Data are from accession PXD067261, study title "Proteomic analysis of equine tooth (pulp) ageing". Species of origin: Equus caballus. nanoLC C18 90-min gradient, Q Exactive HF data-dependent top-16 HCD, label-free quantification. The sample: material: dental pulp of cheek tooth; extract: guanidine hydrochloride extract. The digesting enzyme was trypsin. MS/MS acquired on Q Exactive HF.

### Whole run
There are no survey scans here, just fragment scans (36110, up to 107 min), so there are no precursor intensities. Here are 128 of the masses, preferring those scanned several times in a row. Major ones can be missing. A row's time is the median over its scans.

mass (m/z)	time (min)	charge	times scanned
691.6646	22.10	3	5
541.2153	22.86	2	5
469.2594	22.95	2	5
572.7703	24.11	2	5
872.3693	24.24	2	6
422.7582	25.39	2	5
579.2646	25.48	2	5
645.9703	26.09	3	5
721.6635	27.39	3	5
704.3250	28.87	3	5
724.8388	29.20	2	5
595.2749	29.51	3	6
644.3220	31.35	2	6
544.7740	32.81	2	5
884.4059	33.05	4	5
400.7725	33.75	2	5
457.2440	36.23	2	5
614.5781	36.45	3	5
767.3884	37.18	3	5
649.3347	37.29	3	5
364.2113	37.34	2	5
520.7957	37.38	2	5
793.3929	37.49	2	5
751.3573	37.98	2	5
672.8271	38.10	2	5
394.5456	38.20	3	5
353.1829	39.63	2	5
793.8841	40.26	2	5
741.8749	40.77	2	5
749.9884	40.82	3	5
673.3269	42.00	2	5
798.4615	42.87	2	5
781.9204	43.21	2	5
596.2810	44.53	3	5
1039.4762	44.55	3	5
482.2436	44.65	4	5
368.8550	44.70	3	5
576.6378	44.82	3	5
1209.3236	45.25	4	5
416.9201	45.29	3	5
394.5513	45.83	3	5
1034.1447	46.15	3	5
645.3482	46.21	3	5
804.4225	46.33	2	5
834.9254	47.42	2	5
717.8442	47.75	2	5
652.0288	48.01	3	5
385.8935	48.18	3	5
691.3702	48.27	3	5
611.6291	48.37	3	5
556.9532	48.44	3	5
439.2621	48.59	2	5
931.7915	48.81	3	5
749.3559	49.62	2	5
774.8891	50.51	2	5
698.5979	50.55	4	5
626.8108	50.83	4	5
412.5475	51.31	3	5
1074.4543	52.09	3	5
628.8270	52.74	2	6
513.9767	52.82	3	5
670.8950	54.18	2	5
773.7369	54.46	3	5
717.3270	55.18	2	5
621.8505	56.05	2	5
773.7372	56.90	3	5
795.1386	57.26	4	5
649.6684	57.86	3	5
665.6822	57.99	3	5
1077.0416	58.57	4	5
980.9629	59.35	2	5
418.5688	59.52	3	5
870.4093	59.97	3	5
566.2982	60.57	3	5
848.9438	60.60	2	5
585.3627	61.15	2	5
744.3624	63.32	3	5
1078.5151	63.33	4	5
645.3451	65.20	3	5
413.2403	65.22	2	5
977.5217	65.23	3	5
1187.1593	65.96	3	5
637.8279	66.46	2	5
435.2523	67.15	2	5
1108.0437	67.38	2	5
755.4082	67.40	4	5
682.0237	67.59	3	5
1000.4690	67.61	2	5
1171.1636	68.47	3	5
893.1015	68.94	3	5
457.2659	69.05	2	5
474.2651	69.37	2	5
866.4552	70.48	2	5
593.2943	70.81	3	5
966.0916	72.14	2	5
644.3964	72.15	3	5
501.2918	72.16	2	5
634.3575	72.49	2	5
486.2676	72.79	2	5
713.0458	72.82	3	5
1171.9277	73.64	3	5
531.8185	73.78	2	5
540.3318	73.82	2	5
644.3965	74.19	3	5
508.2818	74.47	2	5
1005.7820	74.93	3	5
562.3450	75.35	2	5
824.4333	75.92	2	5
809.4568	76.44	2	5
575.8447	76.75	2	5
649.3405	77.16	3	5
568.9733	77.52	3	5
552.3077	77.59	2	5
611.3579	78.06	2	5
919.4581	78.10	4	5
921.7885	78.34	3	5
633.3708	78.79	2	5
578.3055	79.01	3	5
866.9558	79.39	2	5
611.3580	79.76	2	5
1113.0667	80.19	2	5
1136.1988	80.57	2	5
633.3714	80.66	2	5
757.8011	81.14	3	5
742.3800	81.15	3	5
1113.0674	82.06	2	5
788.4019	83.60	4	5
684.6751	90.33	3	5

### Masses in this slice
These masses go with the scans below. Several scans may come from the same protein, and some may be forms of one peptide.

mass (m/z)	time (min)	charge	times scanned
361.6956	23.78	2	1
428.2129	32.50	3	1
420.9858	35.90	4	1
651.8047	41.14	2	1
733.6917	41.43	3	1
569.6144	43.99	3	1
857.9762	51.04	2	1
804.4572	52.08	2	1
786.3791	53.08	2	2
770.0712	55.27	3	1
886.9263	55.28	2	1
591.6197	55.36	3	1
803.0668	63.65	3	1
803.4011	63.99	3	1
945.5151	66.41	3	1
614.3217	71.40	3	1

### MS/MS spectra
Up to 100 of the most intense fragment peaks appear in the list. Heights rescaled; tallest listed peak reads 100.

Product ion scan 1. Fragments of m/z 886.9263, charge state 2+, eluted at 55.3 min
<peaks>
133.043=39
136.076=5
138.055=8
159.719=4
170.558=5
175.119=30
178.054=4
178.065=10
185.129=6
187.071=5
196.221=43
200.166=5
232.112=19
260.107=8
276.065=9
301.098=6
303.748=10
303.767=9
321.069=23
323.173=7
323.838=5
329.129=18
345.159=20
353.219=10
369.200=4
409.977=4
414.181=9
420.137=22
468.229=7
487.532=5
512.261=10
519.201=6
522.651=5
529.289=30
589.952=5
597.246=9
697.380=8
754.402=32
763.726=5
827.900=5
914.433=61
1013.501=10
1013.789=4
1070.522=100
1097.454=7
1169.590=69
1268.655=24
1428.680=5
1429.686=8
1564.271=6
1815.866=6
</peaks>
Peptide: LAC(cam)C(cam)VVGVC(cam)GPAPWAR (confident, 99%)
Protein: Superoxide dismutase [Cu-Zn] (SOD3, A0A9L0SUY6)
Annotated peaks:
133.043 imm C(cam)
175.119 y1
185.129 b2
232.112 int(C(cam)V-CO)
260.107 int(C(cam)V)
321.069 int(C(cam)C(cam))
323.173 int(GPAP)
345.159 b3
414.181 int(VC(cam)GP)
420.137 int(C(cam)C(cam)V)
512.261 y4-NH3
529.289 y4
697.380 y6
754.402 y7
914.433 y8
1013.501 y9
1070.522 y10
1169.590 y11
1268.655 y12
1428.680 y13
1429.686 y13 isotope

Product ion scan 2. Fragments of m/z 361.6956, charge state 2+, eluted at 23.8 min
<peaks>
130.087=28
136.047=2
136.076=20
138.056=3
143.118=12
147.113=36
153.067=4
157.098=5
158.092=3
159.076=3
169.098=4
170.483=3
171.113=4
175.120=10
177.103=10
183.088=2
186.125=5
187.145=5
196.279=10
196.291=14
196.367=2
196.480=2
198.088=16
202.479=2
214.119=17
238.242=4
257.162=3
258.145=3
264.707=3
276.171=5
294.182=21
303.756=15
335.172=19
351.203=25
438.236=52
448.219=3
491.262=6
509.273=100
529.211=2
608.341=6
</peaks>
Peptide: GGVASGFK (confident, 99%)
Protein: Gelsolin (GSN, Q28372)
Annotated peaks:
130.087 y1-NH3
143.118 int(VA-CO)
147.113 y1
157.098 int(GV)
159.076 int(AS)
171.113 int(VA)
186.125 a3
214.119 b3
258.145 int(VAS)
276.171 y2-H2O
294.182 y2
351.203 y3
438.236 y4
491.262 y5-H2O
509.273 y5
608.341 y6

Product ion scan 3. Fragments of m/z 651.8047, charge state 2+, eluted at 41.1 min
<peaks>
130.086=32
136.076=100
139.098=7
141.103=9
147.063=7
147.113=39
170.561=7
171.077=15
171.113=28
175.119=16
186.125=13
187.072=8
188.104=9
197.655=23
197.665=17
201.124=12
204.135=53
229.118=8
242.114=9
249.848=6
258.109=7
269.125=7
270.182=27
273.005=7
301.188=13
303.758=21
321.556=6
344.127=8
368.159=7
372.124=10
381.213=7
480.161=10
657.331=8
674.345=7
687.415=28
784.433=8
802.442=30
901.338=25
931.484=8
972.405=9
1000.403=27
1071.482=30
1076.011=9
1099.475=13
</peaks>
Peptide: C(pyrocam)DLEDERVVGK (likely, 70%); alternatively other (unlikely, 30%)
Protein: small monomeric GTPase (RAP1B, A0A5F5PF18), if the peptide is right
Annotated peaks:
130.086 y1-NH3
147.113 y1
186.125 y2-H2O
204.135 y2
344.127 a3
372.124 b3
687.415 y6
784.433 y7-H2O
802.442 y7
901.338 b7
931.484 y8
972.405 a8
1000.403 b8
1071.482 a9
1099.475 b9

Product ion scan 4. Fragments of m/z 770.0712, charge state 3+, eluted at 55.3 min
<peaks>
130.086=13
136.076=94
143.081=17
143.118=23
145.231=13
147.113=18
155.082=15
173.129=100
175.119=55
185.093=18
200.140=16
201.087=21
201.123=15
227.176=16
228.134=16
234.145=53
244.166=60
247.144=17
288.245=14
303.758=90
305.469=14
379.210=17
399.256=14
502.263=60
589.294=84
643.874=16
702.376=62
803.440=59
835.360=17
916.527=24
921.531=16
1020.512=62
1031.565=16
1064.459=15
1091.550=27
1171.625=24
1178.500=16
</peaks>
Peptide: IAGHPDIVINNAAGNFISPTER isolated at M+2 (likely, 80%); alternatively IAGHPDIVIN(deam)NAAGNFISPTER isolated at M+1 (unlikely, 5%)
A deamidated peptide is hard to tell from a heavier isotope of the unmodified one.
Protein: 2,4-dienoyl-CoA reductase [(3E)-enoyl-CoA-producing], mitochondrial (DECR1, F6YPT0)
Annotated peaks for the leading candidate:
175.119 y1
379.210 b4
502.263 y4
589.294 y5
702.376 y6
803.440 b8
916.527 b9
1020.512 y9
1091.550 y10

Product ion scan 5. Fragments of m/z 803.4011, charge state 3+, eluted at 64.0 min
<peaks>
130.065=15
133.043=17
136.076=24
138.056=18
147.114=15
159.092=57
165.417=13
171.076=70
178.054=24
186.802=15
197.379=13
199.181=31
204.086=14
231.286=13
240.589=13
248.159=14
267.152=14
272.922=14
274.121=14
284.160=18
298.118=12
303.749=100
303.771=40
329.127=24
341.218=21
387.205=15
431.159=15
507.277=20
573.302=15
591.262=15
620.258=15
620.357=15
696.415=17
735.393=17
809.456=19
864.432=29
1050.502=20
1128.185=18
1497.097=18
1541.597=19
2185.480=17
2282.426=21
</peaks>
Peptide: LLC(cam)SVIGGTEQAQWEDITGTTK isolated at M+1 (probable, 90%)
Protein: Ankyrin-1 (ANK1, A0A3Q2H0W2)
Annotated peaks:
133.043 imm C(cam)
147.114 y1
159.092 imm W
199.181 a2
248.159 y2
387.205 b3
507.277 y5
573.302 b5
620.357 y6
735.393 y7
864.432 y8
1050.502 y9

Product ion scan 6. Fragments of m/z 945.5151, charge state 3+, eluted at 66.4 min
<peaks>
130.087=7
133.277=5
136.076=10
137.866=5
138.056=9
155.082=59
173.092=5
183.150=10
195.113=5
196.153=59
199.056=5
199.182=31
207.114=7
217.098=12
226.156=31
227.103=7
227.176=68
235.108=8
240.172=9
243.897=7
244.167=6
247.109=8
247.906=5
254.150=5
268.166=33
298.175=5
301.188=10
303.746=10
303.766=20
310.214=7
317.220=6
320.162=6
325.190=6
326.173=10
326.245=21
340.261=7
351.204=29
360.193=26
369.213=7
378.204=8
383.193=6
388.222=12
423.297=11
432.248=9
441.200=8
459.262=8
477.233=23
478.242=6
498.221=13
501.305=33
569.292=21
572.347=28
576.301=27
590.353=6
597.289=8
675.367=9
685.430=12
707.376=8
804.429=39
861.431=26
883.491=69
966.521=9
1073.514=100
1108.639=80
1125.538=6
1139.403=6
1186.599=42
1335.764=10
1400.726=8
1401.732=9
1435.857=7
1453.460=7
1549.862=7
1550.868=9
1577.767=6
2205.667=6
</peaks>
Peptide: FSVPGLTAEGPEVDVNLPKPAVDISGPK isolated at M+1 (probable, 90%)
Protein: AHNAK nucleoprotein (AHNAK, A0A3Q2HJF2)
Annotated peaks:
130.087 y1-NH3
207.114 a2
217.098 b2-H2O
226.156 y2-H2O
235.108 b2
244.167 y2
254.150 int(VPG)
268.166 int(PGL)
301.188 y3
325.190 int(NLP)
326.173 int(PEV)
369.213 int(PGLT)
383.193 int(GPEV)
388.222 y4
441.200 int(PEVD)
501.305 y5
569.292 int(PGLTAE)
883.491 y9
966.521 y19++
1108.639 y11
1335.764 y13
1549.862 y15
1550.868 y15 isotope

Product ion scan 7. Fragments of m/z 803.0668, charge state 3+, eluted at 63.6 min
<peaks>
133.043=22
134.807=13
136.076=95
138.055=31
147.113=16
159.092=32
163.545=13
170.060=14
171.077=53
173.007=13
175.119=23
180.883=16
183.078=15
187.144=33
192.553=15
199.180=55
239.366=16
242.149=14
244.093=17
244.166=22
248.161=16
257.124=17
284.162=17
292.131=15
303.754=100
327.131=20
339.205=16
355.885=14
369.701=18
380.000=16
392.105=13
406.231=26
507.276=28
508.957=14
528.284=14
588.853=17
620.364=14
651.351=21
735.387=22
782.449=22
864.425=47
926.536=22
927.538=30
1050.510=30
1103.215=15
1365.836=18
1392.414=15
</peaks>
Peptide: LLC(cam)SVIGGTEQAQWEDITGTTK (probable, 90%)
Protein: Ankyrin-1 (ANK1, A0A3Q2H0W2)
Annotated peaks:
133.043 imm C(cam)
147.113 y1
159.092 imm W
199.180 a2
248.161 y2
406.231 y4
507.276 y5
620.364 y6
735.387 y7
864.425 y8
1050.510 y9

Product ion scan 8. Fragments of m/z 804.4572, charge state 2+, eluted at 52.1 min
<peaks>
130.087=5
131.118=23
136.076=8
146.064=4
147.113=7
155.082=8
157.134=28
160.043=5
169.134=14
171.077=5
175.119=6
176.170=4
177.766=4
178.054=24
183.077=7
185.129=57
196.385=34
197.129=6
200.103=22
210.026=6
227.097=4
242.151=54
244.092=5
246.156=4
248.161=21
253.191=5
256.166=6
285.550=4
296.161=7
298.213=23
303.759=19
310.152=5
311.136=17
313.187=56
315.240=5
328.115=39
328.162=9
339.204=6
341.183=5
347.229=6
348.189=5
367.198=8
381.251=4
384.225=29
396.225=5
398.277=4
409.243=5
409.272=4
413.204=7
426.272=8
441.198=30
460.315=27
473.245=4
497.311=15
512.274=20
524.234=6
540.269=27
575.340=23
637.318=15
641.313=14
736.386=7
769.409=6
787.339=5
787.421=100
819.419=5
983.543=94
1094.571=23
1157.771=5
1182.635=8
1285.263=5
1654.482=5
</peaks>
Peptide: LALQAQPVPDDLVTK (confident, 99%)
Protein: Ankyrin-1 (ANK1, A0A3Q2H0W2)
Annotated peaks:
130.087 y1-NH3
147.113 y1
157.134 a2
169.134 int(PV-CO)
185.129 b2
197.129 int(PV)
200.103 int(QA)
242.151 int(LQ)
248.161 y2
298.213 b3
313.187 int(ALQ)
328.115 int(PDD)
328.162 int(QAQ)
347.229 y3
384.225 int(ALQA)
396.225 int(AQPV)
398.277 a4
409.243 b4-NH3
426.272 b4
441.198 int(PDDL)
460.315 y4
497.311 b5
524.234 int(PVPDD)
540.269 int(PDDLV)
575.340 y5
637.318 int(PVPDDL)
641.313 int(PDDLVT)
769.409 y7-H2O
787.421 y7
983.543 y9
1094.571 y10-NH3
1182.635 y11

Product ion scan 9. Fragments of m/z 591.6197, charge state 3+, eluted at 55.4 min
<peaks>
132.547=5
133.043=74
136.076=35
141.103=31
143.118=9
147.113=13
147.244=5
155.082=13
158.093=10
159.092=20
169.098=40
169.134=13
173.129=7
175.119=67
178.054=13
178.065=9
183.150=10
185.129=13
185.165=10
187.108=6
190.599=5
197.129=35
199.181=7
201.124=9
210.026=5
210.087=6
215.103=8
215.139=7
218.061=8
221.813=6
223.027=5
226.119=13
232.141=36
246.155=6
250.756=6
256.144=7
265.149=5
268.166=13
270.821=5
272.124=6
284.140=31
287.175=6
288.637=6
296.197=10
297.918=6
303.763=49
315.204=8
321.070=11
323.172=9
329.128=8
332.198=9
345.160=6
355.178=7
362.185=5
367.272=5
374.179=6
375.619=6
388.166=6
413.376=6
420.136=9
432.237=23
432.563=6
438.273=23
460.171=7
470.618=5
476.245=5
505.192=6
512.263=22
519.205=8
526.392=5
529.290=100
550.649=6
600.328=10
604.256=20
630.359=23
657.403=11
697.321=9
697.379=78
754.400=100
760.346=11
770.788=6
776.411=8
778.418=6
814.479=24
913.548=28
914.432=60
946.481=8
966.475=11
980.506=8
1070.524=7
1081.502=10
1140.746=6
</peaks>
Same neutral mass as scan 1, at another charge and at about the same time. The peaks in common include that scan's b2, b3, y1, y4, y6, y7, y8 and y10.
Peptide: LAC(cam)C(cam)VVGVC(cam)GPAPWAR (confident, 99%)
Protein: Superoxide dismutase [Cu-Zn] (SOD3, A0A9L0SUY6)
Annotated peaks:
133.043 imm C(cam)
158.093 y1-NH3
159.092 imm W
175.119 y1
185.129 b2
226.119 int(GPA)
246.155 y2
265.149 y4++
323.172 int(GPAP)
345.160 b3
355.178 int(APW)
420.136 int(C(cam)C(cam)V)
432.237 y3
505.192 b4
512.263 y4-NH3
519.205 int(C(cam)C(cam)VV)
529.290 y4
600.328 y5
604.256 b5
697.379 y6
754.400 y7
760.346 b7
914.432 y8
1070.524 y10

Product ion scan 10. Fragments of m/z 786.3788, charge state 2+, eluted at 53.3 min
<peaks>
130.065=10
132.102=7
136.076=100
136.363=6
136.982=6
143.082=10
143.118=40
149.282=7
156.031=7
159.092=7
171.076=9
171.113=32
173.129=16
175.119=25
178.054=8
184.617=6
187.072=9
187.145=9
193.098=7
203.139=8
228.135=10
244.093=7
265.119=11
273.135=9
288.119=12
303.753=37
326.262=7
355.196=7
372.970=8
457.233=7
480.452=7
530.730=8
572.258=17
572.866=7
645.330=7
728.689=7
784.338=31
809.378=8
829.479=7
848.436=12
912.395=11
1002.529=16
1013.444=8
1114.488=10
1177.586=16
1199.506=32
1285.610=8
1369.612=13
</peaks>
Peptide: NWRDPDQTEGLGLA (confident, 99%)
Protein: Gelsolin (GSN, Q28372)
Annotated peaks:
159.092 imm W
203.139 y2
228.135 int(GLG)
273.135 a2
288.119 int(TEG)
457.233 b3
572.258 b4
784.338 b6
912.395 b7
1013.444 b8
1199.506 b10
1369.612 b12

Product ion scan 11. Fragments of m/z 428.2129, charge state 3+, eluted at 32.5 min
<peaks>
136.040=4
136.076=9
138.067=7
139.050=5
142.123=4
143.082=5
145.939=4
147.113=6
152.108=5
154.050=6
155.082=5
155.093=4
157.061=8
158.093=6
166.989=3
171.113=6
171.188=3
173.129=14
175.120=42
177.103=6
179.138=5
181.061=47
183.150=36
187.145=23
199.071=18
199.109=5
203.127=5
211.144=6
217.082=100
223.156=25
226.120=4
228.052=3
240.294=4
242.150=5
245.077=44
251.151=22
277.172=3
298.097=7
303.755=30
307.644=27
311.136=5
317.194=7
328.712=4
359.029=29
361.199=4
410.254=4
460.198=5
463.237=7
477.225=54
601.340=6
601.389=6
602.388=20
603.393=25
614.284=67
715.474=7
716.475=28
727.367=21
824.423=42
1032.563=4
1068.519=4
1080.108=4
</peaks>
Peptide: DELTPLHC(cam)AAR (confident, 99%)
Protein: Ankyrin-1 (ANK1, A0A3Q2H0W2)
Annotated peaks:
143.082 int(AA)
158.093 y1-NH3
171.113 int(TP-CO)
175.120 y1
183.150 int(PL-CO)
199.109 int(TP)
211.144 int(PL)
217.082 a2
223.156 int(LH-CO)
245.077 b2
251.151 int(LH)
298.097 int(HC(cam))
307.644 y5++
317.194 y3
460.198 y4-NH3
463.237 y8++
477.225 y4
614.284 y5
727.367 y6
824.423 y7

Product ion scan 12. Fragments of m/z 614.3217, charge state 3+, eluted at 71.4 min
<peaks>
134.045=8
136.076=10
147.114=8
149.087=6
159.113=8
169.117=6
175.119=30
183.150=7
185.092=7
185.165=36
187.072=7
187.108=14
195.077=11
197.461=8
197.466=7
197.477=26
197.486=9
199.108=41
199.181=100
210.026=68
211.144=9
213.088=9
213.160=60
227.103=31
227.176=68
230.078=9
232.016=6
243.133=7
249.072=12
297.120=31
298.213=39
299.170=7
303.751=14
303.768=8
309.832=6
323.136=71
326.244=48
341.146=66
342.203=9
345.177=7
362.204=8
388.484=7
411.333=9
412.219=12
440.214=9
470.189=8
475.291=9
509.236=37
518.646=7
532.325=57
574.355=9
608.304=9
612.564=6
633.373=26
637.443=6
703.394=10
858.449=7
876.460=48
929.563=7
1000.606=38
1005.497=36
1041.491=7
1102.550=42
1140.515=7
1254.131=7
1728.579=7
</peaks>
Peptide: (pyro)-QTQVSVLPEGGETPLFR (confident, 99%)
Protein: Gelsolin (GSN, Q28372)
Annotated peaks:
175.119 y1
185.092 a2
195.077 b2-H2O
213.088 b2
323.136 b3-H2O
341.146 b3
412.219 a4
440.214 b4
470.189 int(PEGGE)
509.236 b5-H2O
532.325 y4
608.304 b6-H2O
633.373 y5
858.449 y8-H2O
876.460 y8
1005.497 y9
1102.550 y10

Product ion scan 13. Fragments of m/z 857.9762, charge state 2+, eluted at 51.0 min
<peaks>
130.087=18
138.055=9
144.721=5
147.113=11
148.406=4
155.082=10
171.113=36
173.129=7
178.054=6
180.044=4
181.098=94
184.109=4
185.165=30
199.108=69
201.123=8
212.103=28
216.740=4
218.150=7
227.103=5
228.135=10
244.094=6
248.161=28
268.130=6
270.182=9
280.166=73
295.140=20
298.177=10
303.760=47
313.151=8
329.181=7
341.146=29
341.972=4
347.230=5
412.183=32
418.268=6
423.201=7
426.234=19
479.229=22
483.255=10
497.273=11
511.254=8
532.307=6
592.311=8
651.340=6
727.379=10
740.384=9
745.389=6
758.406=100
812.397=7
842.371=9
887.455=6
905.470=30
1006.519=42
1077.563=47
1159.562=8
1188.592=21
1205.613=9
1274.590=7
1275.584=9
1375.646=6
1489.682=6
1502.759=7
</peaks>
Peptide: LVPTVQATFPENAVTK (confident, 99%)
Protein: Ankyrin-1 (ANK1, A0A3Q2H0W2)
Annotated peaks:
130.087 y1-NH3
147.113 y1
185.165 a2
248.161 y2
280.166 int(VPT-H2O)
298.177 int(VPT)
329.181 int(TVQ)
341.146 int(PEN)
347.230 y3
412.183 int(PENA)
418.268 y4
426.234 int(PTVQ)
497.273 int(PTVQA)
511.254 int(PENAV)
532.307 y5
740.384 y7-H2O
758.406 y7
887.455 y8-H2O
905.470 y8
1006.519 y9
1077.563 y10
1188.592 y11-NH3
1205.613 y11
1502.759 y14

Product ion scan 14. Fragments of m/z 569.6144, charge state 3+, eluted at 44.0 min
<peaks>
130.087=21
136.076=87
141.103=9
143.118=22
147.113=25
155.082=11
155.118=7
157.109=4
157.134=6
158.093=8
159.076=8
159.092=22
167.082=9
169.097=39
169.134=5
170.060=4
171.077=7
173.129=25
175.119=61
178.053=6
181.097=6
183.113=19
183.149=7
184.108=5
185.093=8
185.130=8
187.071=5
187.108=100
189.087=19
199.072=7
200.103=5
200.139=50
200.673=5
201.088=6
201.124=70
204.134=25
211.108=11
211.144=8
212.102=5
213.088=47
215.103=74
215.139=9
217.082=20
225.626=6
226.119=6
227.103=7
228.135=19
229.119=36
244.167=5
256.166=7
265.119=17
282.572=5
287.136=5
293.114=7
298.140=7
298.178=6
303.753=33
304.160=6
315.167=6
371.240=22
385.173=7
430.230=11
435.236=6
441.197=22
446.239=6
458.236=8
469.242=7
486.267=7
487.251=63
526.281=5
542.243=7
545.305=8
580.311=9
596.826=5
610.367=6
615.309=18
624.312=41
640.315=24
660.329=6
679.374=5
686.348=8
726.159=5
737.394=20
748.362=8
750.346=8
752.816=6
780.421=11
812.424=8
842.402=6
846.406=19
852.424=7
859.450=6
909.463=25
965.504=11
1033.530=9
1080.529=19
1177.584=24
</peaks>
Peptide: VDVDTPDIDIHGPEGK (confident, 99%)
Protein: AHNAK nucleoprotein (AHNAK, A0A3Q2HJF2)
Annotated peaks:
130.087 y1-NH3
147.113 y1
187.108 a2
204.134 y2
215.103 b2
315.167 y3-H2O
430.230 y4
441.197 int(PDID)
469.242 y5-H2O
487.251 y5
624.312 y6
737.394 y7
852.424 y8
965.504 y9
1080.529 y10
1177.584 y11

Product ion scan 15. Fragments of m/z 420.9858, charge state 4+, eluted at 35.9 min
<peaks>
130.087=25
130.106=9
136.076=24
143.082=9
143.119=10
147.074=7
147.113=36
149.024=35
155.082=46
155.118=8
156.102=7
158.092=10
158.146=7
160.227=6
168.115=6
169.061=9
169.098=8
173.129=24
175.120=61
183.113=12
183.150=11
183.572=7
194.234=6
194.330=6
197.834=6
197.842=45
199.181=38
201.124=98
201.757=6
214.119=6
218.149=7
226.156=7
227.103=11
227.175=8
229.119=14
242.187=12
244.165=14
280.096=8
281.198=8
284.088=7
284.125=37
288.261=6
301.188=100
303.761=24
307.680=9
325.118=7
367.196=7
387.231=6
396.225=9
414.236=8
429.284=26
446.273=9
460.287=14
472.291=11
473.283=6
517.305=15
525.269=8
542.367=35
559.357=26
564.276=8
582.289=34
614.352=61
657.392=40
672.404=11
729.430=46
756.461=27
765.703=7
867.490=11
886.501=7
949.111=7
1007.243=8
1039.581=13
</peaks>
Peptide: VEGDLKGPEVDLKGPK (possible, 50%); alternatively VEGDLKGPEVDIKGPK (possible, 50%)
I/L variants: identical fragment masses.
Protein: AHNAK nucleoprotein (AHNAK, A0A3Q2HJF2)
Annotated peaks for the leading candidate:
130.087 y1-NH3
147.113 y1
201.124 a2
226.156 y2-H2O
229.119 b2
244.165 y2
284.125 int(GPE)
301.188 y3
414.236 int(GDLK)
429.284 y4
542.367 y5
657.392 y6
756.461 y7
867.490 y8-H2O
1039.581 y10

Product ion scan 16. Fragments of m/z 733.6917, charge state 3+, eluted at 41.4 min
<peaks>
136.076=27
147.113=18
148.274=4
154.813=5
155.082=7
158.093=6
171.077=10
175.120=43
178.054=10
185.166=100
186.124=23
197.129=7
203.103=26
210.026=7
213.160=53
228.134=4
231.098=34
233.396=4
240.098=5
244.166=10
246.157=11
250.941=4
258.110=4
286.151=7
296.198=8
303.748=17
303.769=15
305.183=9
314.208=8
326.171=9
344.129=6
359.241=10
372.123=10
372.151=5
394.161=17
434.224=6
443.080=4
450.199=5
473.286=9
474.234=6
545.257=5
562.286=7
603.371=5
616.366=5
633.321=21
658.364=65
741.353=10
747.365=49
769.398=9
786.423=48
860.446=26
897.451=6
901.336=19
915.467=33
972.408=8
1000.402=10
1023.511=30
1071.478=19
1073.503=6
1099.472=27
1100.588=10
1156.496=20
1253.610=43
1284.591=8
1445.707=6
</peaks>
Peptide: C(pyrocam)DLEDERVVGKEQGQNLAR (likely, 70%); alternatively other (unlikely, 30%)
Protein: small monomeric GTPase (RAP1B, A0A5F5PF18), if the peptide is right
Annotated peaks:
158.093 y1-NH3
175.120 y1
246.157 y2
344.129 a3
359.241 y3
372.123 b3
473.286 y4
658.364 y6
769.398 y7-NH3
786.423 y7
897.451 y8-H2O
901.336 b7
915.467 y8
972.408 a8
1000.402 b8
1071.478 a9
1099.472 b9
1100.588 y10
1156.496 b10
1284.591 b11

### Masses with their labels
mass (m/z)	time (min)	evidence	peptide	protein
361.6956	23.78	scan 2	GGVASGFK	GSN
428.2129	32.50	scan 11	DELTPLHC(cam)AAR	ANK1
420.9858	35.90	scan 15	VEGDLKGPEVDLKGPK (I or L uncertain)	AHNAK
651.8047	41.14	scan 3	C(pyrocam)DLEDERVVGK (uncertain)	RAP1B, if the peptide is right
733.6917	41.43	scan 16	C(pyrocam)DLEDERVVGKEQGQNLAR (uncertain)	RAP1B, if the peptide is right
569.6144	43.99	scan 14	VDVDTPDIDIHGPEGK	AHNAK
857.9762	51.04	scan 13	LVPTVQATFPENAVTK	ANK1
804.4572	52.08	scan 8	LALQAQPVPDDLVTK	ANK1
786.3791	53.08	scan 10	NWRDPDQTEGLGLA	GSN
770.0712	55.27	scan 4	IAGHPDIVINNAAGNFISPTER isolated at M+2 (uncertain)	DECR1
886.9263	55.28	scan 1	LAC(cam)C(cam)VVGVC(cam)GPAPWAR	SOD3
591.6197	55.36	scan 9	LAC(cam)C(cam)VVGVC(cam)GPAPWAR	SOD3
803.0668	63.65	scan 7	LLC(cam)SVIGGTEQAQWEDITGTTK	ANK1
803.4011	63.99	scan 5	LLC(cam)SVIGGTEQAQWEDITGTTK isolated at M+1	ANK1
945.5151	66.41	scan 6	FSVPGLTAEGPEVDVNLPKPAVDISGPK isolated at M+1	AHNAK
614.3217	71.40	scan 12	(pyro)-QTQVSVLPEGGETPLFR	GSN

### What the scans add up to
- Scans 2, 10 and 12: 3 peptides of Gelsolin (GSN, Q28372). These scans cover residues 119-126, 323-339 and 344-357 of its 731 residues.
- Scans 5, 7, 8, 11 and 13: 4 peptides of Ankyrin-1 (ANK1, A0A3Q2H0W2). These scans cover residues 304-314, 1128-1143, 1147-1161 and 1213-1234 of its 1921 residues.
- Scans 6, 14 and 15: 3 peptides of AHNAK nucleoprotein (AHNAK, A0A3Q2HJF2). These scans cover residues 757-784, 2849-2864 and 4085-4100 of its 5885 residues.